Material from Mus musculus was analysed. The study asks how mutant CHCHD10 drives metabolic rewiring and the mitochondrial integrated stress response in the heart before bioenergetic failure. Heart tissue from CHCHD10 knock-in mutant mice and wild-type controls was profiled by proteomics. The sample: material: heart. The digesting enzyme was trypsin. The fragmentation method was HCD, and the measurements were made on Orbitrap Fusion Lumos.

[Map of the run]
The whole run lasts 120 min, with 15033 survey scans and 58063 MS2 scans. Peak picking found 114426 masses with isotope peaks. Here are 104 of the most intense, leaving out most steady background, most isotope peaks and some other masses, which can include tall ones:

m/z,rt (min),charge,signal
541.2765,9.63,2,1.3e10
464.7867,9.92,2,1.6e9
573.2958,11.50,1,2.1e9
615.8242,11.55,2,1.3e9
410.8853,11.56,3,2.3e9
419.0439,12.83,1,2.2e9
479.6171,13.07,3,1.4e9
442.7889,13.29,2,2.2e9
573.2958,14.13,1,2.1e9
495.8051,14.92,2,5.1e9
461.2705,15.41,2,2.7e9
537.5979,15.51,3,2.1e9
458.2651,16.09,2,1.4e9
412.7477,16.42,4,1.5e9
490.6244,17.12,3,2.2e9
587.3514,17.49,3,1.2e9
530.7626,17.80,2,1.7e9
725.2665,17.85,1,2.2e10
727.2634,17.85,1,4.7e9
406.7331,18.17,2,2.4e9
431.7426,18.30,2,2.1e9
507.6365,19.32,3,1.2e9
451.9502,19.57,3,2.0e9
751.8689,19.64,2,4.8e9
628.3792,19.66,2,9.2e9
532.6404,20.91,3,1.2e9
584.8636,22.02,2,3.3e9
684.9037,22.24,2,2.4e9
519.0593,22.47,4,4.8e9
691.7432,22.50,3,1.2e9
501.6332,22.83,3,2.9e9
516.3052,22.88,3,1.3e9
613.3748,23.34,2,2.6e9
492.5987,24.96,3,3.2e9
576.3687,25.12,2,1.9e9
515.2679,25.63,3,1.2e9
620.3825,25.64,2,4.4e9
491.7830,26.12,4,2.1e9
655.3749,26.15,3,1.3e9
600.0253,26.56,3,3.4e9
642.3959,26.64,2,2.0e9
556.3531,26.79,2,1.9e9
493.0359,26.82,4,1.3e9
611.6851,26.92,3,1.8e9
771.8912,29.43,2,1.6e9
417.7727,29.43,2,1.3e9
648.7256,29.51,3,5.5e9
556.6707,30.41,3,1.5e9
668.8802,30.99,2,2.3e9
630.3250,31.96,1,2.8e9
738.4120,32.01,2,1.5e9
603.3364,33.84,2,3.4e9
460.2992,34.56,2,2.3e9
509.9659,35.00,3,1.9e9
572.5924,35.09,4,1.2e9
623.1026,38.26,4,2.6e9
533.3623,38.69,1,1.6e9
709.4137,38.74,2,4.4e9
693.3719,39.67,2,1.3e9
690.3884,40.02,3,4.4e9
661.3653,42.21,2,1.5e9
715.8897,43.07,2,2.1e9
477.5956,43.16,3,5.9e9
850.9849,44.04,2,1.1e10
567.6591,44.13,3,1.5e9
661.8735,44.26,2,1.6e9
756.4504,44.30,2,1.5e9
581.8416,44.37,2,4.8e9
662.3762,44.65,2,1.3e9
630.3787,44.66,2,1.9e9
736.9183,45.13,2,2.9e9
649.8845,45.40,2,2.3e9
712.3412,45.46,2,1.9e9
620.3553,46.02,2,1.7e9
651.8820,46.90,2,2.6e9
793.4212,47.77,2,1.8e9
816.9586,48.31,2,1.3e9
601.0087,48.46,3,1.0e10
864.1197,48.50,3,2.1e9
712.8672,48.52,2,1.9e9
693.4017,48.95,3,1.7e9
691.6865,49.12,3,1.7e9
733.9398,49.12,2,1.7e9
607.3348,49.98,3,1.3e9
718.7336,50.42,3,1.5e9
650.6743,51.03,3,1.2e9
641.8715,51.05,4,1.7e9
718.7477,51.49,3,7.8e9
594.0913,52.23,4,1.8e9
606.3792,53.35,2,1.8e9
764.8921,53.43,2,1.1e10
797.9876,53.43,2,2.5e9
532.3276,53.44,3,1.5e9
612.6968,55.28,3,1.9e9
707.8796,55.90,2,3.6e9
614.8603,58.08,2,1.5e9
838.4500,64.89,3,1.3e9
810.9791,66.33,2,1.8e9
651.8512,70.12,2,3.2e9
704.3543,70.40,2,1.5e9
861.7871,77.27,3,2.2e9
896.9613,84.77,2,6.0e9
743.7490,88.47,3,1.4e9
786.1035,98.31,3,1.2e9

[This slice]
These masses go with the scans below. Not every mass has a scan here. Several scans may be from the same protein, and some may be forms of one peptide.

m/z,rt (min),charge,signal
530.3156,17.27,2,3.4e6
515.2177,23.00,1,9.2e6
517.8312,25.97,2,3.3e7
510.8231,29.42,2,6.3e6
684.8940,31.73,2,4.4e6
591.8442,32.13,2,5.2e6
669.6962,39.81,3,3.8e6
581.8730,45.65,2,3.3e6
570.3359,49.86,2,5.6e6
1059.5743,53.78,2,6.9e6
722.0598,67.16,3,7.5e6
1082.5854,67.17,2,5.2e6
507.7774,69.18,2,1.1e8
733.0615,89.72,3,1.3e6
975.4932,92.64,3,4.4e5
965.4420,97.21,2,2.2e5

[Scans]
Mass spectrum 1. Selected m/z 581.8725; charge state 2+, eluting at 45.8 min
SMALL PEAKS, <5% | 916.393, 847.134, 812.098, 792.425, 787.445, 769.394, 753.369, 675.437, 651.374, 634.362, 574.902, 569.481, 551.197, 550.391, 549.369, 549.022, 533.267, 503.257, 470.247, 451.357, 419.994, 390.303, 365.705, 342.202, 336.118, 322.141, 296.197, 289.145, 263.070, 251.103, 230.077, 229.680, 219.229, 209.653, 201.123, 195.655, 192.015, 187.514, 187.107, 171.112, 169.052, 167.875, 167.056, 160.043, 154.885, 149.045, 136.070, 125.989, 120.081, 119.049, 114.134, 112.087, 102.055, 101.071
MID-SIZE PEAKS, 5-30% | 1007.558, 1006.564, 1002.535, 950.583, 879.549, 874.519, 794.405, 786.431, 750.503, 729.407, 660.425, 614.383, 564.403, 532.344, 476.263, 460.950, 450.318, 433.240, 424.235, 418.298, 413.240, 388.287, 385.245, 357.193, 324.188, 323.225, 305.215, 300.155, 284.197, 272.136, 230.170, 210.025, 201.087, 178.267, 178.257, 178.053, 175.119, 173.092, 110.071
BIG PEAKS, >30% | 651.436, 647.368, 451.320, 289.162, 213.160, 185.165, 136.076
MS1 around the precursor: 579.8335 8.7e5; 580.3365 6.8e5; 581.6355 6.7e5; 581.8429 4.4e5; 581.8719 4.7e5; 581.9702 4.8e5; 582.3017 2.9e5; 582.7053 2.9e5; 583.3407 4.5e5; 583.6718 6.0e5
Top candidate: LVAEVSLK(+304.21), 99%
Source protein: Protein-glutamine gamma-glutamyltransferase 2 (Tgm2, P21981)
Fragment annotation:
m/z 102.06: imm E
m/z 185.17: a(2)
m/z 213.16: b(2)
m/z 284.20: b(3)
m/z 300.16: int(VAE)
m/z 305.22: cleaved tag
m/z 385.25: a(4)
m/z 413.24: b(4)
m/z 451.32: y(1)
m/z 564.40: y(2)
m/z 651.44: y(3)
m/z 750.50: y(4)
m/z 879.55: y(5)
m/z 950.58: y(6)

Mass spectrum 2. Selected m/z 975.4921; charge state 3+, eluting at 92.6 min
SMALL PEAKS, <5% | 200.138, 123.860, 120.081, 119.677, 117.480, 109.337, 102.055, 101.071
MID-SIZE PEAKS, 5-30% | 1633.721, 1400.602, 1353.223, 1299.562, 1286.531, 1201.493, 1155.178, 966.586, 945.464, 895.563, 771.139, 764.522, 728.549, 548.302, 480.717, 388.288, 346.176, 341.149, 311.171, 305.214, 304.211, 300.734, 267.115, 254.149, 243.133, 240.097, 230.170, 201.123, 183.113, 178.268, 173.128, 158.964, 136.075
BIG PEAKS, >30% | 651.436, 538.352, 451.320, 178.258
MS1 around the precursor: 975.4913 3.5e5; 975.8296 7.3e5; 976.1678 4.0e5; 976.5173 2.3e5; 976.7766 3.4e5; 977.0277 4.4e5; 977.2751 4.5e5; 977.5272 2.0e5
Top candidate: VTYMEEERNFTTEQVTAMLLSK(+304.21), 90%
Source protein: Heat shock 70 kDa protein 4 (Hspa4, Q61316)
Fragment annotation:
m/z 101.07: imm Q
m/z 102.06: imm E
m/z 120.08: imm F
m/z 136.08: imm Y
m/z 173.13: a(2)
m/z 183.11: b(2)-H2O
m/z 201.12: b(2)
m/z 305.21: cleaved tag
m/z 346.18: b(3)-H2O
m/z 451.32: y(1)
m/z 538.35: y(2)
m/z 651.44: y(3)
m/z 764.52: y(4)
m/z 895.56: y(5)
m/z 966.59: y(6)
m/z 1299.56: b(10)
m/z 1400.60: b(11)

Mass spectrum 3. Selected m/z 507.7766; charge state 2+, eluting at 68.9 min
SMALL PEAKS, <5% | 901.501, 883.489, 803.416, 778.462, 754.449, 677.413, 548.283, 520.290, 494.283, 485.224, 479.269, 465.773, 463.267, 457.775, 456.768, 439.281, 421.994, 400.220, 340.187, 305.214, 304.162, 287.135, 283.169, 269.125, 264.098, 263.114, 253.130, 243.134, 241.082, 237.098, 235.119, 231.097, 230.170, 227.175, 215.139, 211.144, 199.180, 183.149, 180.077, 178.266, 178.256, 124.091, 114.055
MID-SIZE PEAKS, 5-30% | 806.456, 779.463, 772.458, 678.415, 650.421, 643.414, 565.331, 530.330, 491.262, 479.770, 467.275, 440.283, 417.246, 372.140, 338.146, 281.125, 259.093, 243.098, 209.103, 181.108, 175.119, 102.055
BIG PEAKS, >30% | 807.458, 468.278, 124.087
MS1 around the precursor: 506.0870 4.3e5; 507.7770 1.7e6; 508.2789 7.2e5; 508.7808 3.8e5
Top candidate: (+42.01)-AEELLLER, 99%
Source protein: Protein-glutamine gamma-glutamyltransferase 2 (Tgm2, P21981)
Fragment annotation:
m/z 102.06: imm E
m/z 114.06: b(1)
m/z 175.12: y(1)
m/z 243.10: b(2)
m/z 287.14: y(2)-NH3
m/z 304.16: y(2)
m/z 372.14: b(3)
m/z 400.22: y(3)-NH3
m/z 417.25: y(3)
m/z 485.22: b(4)
m/z 530.33: y(4)
m/z 643.41: y(5)
m/z 754.45: y(6)-H2O
m/z 772.46: y(6)
m/z 883.49: y(7)-H2O
m/z 901.50: y(7)

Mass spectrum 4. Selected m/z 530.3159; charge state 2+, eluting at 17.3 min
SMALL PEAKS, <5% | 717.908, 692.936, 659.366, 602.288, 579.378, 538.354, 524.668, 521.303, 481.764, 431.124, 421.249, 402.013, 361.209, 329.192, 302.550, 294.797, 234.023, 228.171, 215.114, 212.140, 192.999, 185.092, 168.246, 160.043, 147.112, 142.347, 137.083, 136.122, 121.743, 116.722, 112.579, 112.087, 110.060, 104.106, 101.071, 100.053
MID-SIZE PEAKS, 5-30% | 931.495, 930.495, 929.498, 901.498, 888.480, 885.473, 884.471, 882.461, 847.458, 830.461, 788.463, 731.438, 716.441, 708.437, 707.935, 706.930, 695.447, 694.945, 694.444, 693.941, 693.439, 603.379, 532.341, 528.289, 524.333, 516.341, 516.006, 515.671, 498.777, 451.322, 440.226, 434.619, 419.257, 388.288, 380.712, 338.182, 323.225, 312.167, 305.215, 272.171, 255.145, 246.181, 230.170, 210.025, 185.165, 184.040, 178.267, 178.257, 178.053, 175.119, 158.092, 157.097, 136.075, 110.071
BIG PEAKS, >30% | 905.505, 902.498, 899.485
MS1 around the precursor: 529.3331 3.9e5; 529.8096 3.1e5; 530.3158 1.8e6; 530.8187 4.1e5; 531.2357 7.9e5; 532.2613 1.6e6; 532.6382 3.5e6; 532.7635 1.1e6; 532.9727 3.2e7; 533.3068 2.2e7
Top candidate: (+304.21)-NLAQGPR, 90%
Source protein: RING finger and CHY zinc finger domain-containing protein 1 (Rchy1, Q9CR50)
Fragment annotation:
m/z 101.07: imm Q
m/z 112.09: imm R-NH3
m/z 158.09: y(1)-NH3
m/z 175.12: y(1)
m/z 255.15: y(2)-NH3
m/z 272.17: y(2)
m/z 305.22: cleaved tag
m/z 312.17: y(3)-NH3
m/z 329.19: y(3)
m/z 419.26: b(1)
m/z 440.23: y(4)-NH3
m/z 528.29: y(5)
m/z 532.34: b(2)
m/z 603.38: b(3)
m/z 731.44: b(4)
m/z 788.46: b(5)

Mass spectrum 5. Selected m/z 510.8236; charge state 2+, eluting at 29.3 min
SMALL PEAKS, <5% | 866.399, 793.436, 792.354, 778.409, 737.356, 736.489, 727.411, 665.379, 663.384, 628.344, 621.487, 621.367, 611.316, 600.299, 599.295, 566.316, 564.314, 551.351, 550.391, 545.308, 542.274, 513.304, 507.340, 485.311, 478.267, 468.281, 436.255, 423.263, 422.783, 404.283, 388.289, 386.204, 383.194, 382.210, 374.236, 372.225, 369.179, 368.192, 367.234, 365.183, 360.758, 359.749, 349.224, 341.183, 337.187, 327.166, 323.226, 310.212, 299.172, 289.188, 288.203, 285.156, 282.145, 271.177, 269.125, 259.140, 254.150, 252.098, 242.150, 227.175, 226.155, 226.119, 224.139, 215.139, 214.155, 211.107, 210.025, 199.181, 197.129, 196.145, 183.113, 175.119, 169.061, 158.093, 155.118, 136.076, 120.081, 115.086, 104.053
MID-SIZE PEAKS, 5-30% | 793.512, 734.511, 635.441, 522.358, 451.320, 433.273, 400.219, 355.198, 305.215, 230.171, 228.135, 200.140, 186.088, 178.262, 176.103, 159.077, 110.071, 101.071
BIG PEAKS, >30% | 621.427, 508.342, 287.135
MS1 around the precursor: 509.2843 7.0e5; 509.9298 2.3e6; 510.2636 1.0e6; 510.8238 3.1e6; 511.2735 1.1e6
Top candidate: TGQLLGK(+304.21), 95%
Source protein: Cell surface glycoprotein MUC18 (Mcam, Q8R2Y2)
Fragment annotation:
m/z 101.07: imm Q
m/z 158.09: int(GQ-CO)
m/z 159.08: b(2)
m/z 186.09: int(GQ)
m/z 199.18: int(LL-CO)
m/z 214.16: int(QL-CO)
m/z 227.18: int(LL)
m/z 242.15: int(QL)
m/z 259.14: a(3)
m/z 269.13: b(3)-H2O
m/z 287.14: b(3)
m/z 299.17: int(GQL)
m/z 305.22: cleaved tag
m/z 372.23: a(4)
m/z 382.21: b(4)-H2O
m/z 383.19: b(4)-NH3
m/z 400.22: b(4)
m/z 451.32: y(1)
m/z 485.31: a(5)
m/z 508.34: y(2)
m/z 513.30: b(5)
m/z 621.43: y(3)
m/z 734.51: y(4)

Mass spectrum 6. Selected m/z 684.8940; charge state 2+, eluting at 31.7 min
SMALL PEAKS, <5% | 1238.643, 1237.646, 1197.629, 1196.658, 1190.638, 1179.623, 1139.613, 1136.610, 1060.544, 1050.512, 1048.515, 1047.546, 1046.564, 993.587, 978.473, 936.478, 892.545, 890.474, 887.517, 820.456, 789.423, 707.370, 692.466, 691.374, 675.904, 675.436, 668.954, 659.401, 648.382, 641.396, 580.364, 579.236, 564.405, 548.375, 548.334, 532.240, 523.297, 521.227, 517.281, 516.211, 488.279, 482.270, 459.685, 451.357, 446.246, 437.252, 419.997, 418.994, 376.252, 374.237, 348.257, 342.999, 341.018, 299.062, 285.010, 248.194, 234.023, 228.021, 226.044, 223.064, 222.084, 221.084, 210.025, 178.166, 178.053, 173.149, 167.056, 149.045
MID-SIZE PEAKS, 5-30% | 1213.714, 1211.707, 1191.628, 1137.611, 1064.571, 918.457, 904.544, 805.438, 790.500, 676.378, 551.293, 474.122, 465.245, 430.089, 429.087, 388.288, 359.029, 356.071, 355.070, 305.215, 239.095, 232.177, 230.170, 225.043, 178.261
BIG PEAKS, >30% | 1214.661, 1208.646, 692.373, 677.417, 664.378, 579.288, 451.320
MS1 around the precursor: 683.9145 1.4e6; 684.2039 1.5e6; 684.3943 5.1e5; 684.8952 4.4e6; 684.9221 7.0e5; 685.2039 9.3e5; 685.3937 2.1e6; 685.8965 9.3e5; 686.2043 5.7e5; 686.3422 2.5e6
Top candidate: no peptide assigned

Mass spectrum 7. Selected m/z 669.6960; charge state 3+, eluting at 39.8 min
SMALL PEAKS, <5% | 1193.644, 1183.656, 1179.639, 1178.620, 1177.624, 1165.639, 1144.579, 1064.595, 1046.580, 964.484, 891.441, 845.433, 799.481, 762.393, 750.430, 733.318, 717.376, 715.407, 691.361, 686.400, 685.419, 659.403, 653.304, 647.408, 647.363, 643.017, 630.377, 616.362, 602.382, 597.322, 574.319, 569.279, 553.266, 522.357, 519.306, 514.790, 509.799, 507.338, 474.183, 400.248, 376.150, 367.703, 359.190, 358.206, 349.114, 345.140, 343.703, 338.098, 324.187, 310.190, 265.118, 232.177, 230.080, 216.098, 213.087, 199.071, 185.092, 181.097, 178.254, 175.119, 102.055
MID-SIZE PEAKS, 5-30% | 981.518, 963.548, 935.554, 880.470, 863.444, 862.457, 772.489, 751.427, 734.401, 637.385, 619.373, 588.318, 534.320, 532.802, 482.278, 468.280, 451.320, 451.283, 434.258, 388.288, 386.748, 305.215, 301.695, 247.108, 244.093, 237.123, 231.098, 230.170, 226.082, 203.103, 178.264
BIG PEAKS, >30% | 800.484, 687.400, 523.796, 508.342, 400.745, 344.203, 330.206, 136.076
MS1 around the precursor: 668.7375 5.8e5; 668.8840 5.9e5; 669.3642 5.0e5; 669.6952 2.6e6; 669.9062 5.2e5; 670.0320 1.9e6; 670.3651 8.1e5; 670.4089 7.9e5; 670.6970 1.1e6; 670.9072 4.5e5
Top candidate: (+304.21)-EMLALYTENEGK(+304.21) as its M+1 isotope, 99%
Source protein: Heat shock 70 kDa protein 4 (Hspa4, Q61316)
Fragment annotation:
m/z 102.06: imm E
m/z 136.08: imm Y
m/z 305.22: cleaved tag
m/z 310.19: y(3)-H2O++
m/z 345.14: int(TEN)
m/z 367.70: y(4)-NH3++
m/z 434.26: b(1)
m/z 451.32: y(1)
m/z 474.18: int(TENE)
m/z 508.34: y(2)
m/z 619.37: y(3)-H2O
m/z 637.39: y(3)
m/z 734.40: y(4)-NH3
m/z 751.43: y(4)
m/z 862.46: y(5)-H2O
m/z 863.44: y(5)-NH3
m/z 880.47: y(5)
m/z 964.48: y(6)-NH3
m/z 981.52: y(6)
m/z 1144.58: y(7)

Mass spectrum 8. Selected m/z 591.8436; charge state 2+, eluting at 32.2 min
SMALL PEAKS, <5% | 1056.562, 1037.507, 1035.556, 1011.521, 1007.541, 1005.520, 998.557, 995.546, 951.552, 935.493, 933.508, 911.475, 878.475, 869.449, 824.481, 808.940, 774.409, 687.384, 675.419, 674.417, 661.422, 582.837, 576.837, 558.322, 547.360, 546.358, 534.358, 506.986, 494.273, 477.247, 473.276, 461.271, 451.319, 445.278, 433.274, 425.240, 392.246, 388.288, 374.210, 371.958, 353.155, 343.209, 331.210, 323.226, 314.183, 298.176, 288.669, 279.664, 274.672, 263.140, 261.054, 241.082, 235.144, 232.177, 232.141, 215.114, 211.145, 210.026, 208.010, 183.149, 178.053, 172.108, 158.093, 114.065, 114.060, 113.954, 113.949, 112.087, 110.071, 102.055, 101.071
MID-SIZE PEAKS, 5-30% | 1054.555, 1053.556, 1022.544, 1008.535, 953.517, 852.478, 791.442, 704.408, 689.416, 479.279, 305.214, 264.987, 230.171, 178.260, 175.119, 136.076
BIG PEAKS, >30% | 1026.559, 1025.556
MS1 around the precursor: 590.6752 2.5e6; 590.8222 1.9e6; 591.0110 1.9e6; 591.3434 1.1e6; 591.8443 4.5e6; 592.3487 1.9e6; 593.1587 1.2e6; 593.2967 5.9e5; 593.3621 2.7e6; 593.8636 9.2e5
Top candidate: (+304.21)-SSPIYVGR, 99%
Source protein: Protein-glutamine gamma-glutamyltransferase 2 (Tgm2, P21981)
Fragment annotation:
m/z 112.09: imm R-NH3
m/z 136.08: imm Y
m/z 158.09: y(1)-NH3
m/z 175.12: y(1)
m/z 215.11: y(2)-NH3
m/z 232.14: y(2)
m/z 298.18: int(SPI)
m/z 305.21: cleaved tag
m/z 314.18: y(3)-NH3
m/z 331.21: y(3)
m/z 374.21: int(PIY)
m/z 392.25: b(1)
m/z 461.27: b(2)-H2O
m/z 473.28: int(PIYV)
m/z 477.25: y(4)-NH3
m/z 479.28: b(2)
m/z 494.27: y(4)
m/z 558.32: b(3)-H2O
m/z 582.84: p-H2O++
m/z 661.42: a(4)
m/z 687.38: y(6)-NH3
m/z 689.42: b(4)
m/z 704.41: y(6)
m/z 774.41: y(7)-NH3
m/z 791.44: y(7)
m/z 824.48: a(5)
m/z 852.48: b(5)
m/z 951.55: b(6)

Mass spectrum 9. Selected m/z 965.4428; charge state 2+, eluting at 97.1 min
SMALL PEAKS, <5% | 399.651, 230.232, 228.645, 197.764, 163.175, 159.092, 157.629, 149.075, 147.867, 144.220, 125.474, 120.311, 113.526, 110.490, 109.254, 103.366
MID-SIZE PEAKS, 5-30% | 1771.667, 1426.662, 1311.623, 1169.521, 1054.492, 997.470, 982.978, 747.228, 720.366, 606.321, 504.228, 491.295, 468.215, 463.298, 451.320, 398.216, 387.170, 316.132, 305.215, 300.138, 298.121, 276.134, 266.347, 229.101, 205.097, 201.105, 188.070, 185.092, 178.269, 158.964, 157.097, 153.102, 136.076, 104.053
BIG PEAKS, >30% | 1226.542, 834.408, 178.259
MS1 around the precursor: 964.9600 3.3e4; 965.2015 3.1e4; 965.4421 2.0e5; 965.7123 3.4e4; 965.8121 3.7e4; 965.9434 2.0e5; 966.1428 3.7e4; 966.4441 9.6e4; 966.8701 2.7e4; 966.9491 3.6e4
Top candidate: (+304.21)-WDNNYGDGISPMAW, 99%
Source protein: Protein-glutamine gamma-glutamyltransferase 2 (Tgm2, P21981)
Fragment annotation:
m/z 104.05: imm M
m/z 136.08: imm Y
m/z 159.09: imm W
m/z 205.10: y(1)
m/z 276.13: y(2)
m/z 298.12: int(SPM-H2O)
m/z 300.14: int(PMA)
m/z 305.22: cleaved tag
m/z 316.13: int(SPM)
m/z 387.17: int(SPMA)
m/z 463.30: a(1)
m/z 491.30: b(1)
m/z 504.23: y(4)
m/z 606.32: b(2)
m/z 720.37: b(3)
m/z 834.41: b(4)
m/z 997.47: b(5)
m/z 1054.49: b(6)
m/z 1169.52: b(7)
m/z 1226.54: b(8)
m/z 1426.66: b(10)

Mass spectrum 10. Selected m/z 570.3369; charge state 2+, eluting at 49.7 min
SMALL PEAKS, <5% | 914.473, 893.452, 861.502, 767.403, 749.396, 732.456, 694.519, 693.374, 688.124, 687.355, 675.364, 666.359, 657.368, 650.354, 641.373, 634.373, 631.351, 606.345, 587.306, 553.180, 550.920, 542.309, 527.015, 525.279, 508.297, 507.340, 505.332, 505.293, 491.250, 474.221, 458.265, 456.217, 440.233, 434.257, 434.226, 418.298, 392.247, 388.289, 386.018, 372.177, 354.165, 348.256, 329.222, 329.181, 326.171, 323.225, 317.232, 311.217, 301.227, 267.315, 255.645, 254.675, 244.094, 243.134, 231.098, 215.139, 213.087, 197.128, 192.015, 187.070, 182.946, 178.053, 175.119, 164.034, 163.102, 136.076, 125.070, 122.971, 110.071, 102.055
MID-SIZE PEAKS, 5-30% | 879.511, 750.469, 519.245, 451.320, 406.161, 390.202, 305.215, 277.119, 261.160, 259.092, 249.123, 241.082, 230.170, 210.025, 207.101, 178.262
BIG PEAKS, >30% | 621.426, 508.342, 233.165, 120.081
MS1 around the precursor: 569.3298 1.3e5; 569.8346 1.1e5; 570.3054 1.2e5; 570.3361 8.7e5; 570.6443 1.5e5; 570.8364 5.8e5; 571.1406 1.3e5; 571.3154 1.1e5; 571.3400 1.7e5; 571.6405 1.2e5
Top candidate: LFEELGK(+304.21), 95%
Source protein: Heat shock 70 kDa protein 4 (Hspa4, Q61316) (or a close relative)
Fragment annotation:
m/z 102.06: imm E
m/z 120.08: imm F
m/z 215.14: int(EL-CO)
m/z 231.10: int(EE-CO)
m/z 233.17: a(2)
m/z 241.08: int(EE-H2O)
m/z 243.13: int(EL)
m/z 249.12: int(FE-CO)
m/z 259.09: int(EE)
m/z 261.16: b(2)
m/z 277.12: int(FE)
m/z 305.22: cleaved tag
m/z 354.17: int(EEL-H2O)
m/z 372.18: int(EEL)
m/z 390.20: b(3)
m/z 406.16: int(FEE)
m/z 451.32: y(1)
m/z 491.25: a(4)
m/z 508.34: y(2)
m/z 519.25: b(4)
m/z 621.43: y(3)
m/z 732.46: y(4)-H2O
m/z 750.47: y(4)
m/z 861.50: y(5)-H2O
m/z 879.51: y(5)

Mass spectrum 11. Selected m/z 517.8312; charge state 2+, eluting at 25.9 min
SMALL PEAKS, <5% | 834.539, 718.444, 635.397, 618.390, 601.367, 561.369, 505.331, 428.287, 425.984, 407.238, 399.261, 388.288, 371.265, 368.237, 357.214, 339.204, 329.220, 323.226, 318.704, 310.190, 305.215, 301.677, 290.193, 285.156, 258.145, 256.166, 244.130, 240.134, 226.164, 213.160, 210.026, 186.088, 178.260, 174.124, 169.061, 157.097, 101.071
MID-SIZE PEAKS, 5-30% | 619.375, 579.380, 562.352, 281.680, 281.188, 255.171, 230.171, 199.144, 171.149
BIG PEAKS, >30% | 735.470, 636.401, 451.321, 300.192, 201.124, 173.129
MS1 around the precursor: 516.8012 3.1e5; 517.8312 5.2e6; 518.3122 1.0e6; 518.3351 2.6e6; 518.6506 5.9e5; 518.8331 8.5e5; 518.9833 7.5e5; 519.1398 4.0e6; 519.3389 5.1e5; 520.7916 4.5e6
Top candidate: SLVVGQK(+304.21), 98%
Source protein: Protein-glutamine gamma-glutamyltransferase 2 (Tgm2, P21981)
Fragment annotation:
m/z 101.07: imm Q
m/z 157.10: int(VG)
m/z 171.15: int(VV-CO)
m/z 173.13: a(2)
m/z 186.09: int(GQ)
m/z 199.14: int(VV)
m/z 201.12: b(2)
m/z 213.16: int(LV)
m/z 256.17: int(VVG)
m/z 285.16: int(VGQ)
m/z 300.19: b(3)
m/z 305.22: cleaved tag
m/z 368.24: y(4)++
m/z 371.27: a(4)
m/z 399.26: b(4)
m/z 451.32: y(1)
m/z 561.37: y(2)-H2O
m/z 562.35: y(2)-NH3
m/z 579.38: y(2)
m/z 618.39: y(3)-H2O
m/z 619.38: y(3)-NH3
m/z 636.40: y(3)
m/z 718.44: y(4)-NH3
m/z 735.47: y(4)
m/z 834.54: y(5)

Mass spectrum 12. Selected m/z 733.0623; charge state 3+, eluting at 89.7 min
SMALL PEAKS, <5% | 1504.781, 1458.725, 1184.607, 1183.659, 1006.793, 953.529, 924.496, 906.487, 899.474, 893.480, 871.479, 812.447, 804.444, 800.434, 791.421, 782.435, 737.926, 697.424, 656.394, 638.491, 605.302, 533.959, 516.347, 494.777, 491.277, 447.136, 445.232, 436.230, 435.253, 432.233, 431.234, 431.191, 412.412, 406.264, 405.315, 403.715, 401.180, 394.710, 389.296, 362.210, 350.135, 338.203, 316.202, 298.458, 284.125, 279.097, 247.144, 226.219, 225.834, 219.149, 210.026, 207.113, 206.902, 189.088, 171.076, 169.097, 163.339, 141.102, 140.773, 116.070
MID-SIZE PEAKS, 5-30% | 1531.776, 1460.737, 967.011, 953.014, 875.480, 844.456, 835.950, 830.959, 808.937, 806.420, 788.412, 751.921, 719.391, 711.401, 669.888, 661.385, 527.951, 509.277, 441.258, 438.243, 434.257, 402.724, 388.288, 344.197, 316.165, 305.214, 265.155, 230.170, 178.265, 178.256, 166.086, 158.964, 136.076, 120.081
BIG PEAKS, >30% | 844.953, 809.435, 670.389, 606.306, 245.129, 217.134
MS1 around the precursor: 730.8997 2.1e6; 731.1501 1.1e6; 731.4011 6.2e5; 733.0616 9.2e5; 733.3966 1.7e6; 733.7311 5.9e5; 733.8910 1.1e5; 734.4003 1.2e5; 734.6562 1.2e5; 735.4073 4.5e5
Top candidate: (+304.21)-EGDLSTK(+304.21)YDAPFVF, 99%
Source protein: Protein-glutamine gamma-glutamyltransferase 2 (Tgm2, P21981)
Fragment annotation:
m/z 120.08: imm F
m/z 136.08: imm Y
m/z 141.10: int(AP-CO)
m/z 166.09: y(1)
m/z 169.10: int(AP)
m/z 171.08: int(ST-H2O)
m/z 189.09: int(ST)
m/z 217.13: int(PF-CO)
m/z 245.13: int(PF)
m/z 247.14: y(2)-H2O
m/z 265.16: y(2)
m/z 279.10: int(YD)
m/z 284.13: int(DAP)
m/z 305.21: cleaved tag
m/z 316.17: int(APF)
m/z 344.20: int(PFV)
m/z 350.14: int(YDA)
m/z 406.26: a(1)
m/z 431.19: int(DAPF)
m/z 434.26: b(1)
m/z 491.28: b(2)
m/z 509.28: y(4)
m/z 606.31: b(3)
m/z 661.39: b(7)-H2O++
m/z 670.39: b(7)++
m/z 697.42: int(TK(+304.21)Y)
m/z 711.40: int(K(+304.21)YD)
m/z 719.39: b(4)
m/z 751.92: b(8)++
m/z 782.44: int(K(+304.21)YDA)
m/z 788.41: b(5)-H2O
m/z 800.43: b(9)-H2O++
m/z 806.42: b(5)
m/z 809.44: b(9)++
m/z 812.45: int(TK(+304.21)YD)
m/z 835.95: b(10)-H2O++
m/z 844.95: b(10)++
m/z 893.48: b(11)++
m/z 967.01: b(12)++

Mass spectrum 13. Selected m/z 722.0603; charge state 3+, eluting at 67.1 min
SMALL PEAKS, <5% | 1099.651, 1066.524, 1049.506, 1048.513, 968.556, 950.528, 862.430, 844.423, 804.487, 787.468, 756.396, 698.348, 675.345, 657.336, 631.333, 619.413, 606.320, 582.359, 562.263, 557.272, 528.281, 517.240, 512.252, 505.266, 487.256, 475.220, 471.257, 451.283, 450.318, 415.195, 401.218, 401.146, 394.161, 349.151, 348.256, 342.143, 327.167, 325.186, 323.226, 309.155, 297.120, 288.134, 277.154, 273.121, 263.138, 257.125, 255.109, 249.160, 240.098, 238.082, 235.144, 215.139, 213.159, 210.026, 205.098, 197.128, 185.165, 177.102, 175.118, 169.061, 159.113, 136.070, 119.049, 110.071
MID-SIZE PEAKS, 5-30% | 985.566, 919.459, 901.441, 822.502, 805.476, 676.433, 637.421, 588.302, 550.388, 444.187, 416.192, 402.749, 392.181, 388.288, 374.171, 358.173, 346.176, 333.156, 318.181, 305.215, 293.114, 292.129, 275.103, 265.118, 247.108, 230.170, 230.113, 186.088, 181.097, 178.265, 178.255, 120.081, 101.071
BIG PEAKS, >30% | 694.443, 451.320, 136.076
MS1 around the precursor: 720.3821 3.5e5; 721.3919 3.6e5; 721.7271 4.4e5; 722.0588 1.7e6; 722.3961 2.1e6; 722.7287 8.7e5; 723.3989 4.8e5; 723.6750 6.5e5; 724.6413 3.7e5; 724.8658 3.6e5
Top candidate: EYVLTQQGFIYQGSVK(+304.21), 99%
Source protein: Protein-glutamine gamma-glutamyltransferase 2 (Tgm2, P21981)
Fragment annotation:
m/z 101.07: imm Q
m/z 120.08: imm F
m/z 136.08: imm Y
m/z 177.10: int(GF-CO)
m/z 185.17: int(VL-CO)
m/z 186.09: int(QG)
m/z 197.13: int(LT-H2O)
m/z 205.10: int(GF)
m/z 213.16: int(VL)
m/z 215.14: int(LT)
m/z 230.11: int(TQ)
m/z 235.14: int(YV-CO)
m/z 249.16: int(IY-CO)
m/z 255.11: int(QGS-H2O)
m/z 257.13: int(QQ)
m/z 263.14: int(YV)
m/z 265.12: a(2)
m/z 273.12: int(QGS)
m/z 275.10: b(2)-H2O
m/z 277.15: int(IY)
m/z 292.13: int(YQ)
m/z 293.11: b(2)
m/z 305.22: cleaved tag
m/z 318.18: int(GFI)
m/z 333.16: int(QGF)
m/z 349.15: int(YQG)
m/z 358.17: int(TQQ)
m/z 374.17: b(3)-H2O
m/z 392.18: b(3)
m/z 402.75: y(5)-H2O++
m/z 415.20: int(TQQG)
m/z 451.32: y(1)
m/z 471.26: int(LTQQ)
m/z 487.26: b(4)-H2O
m/z 505.27: b(4)
m/z 550.39: y(2)
m/z 588.30: b(5)-H2O
m/z 606.32: b(5)
m/z 619.41: y(3)-H2O
m/z 637.42: y(3)
m/z 676.43: y(4)-H2O
m/z 694.44: y(4)
m/z 804.49: y(5)-H2O
m/z 805.48: y(5)-NH3
m/z 822.50: y(5)
m/z 844.42: b(7)-H2O
m/z 862.43: b(7)
m/z 901.44: b(8)-H2O
m/z 919.46: b(8)
m/z 985.57: y(6)
m/z 1048.51: b(9)-H2O
m/z 1066.52: b(9)

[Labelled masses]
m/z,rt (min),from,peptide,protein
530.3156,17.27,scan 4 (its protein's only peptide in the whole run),(+304.21)-NLAQGPR,Rchy1 (rests on one peptide)
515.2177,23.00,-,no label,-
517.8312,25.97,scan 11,SLVVGQK(+304.21),Tgm2
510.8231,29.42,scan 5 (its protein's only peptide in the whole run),TGQLLGK(+304.21),Mcam (rests on one peptide)
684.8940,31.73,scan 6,no label,-
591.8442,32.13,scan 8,(+304.21)-SSPIYVGR,Tgm2
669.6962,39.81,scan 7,(+304.21)-EMLALYTENEGK(+304.21) as its M+1 isotope,Hspa4
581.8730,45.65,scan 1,LVAEVSLK(+304.21),Tgm2
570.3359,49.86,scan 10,LFEELGK(+304.21),Hspa4 (or a close relative)
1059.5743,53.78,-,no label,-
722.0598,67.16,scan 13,EYVLTQQGFIYQGSVK(+304.21),Tgm2
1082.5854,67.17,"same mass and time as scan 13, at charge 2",EYVLTQQGFIYQGSVK(+304.21),Tgm2
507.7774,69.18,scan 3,(+42.01)-AEELLLER,Tgm2
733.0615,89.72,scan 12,(+304.21)-EGDLSTK(+304.21)YDAPFVF,Tgm2
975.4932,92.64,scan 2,VTYMEEERNFTTEQVTAMLLSK(+304.21),Hspa4
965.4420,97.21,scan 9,(+304.21)-WDNNYGDGISPMAW,Tgm2

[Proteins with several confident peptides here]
- Scans 1, 3, 8, 9, 11, 12 and 13: 7 peptides of Protein-glutamine gamma-glutamyltransferase 2 (Tgm2, P21981). These scans cover residues 2-9, 158-173, 215-222, 241-254, 381-394, 419-425 and 602-609 of its 686 residues.
- Scans 2, 7 and 10: 3 peptides of Heat shock 70 kDa protein 4 (Hspa4, Q61316). These scans cover residues 103-124, 593-604 and 699-705 of its 841 residues. 1 of the peptides could also come from a close relative.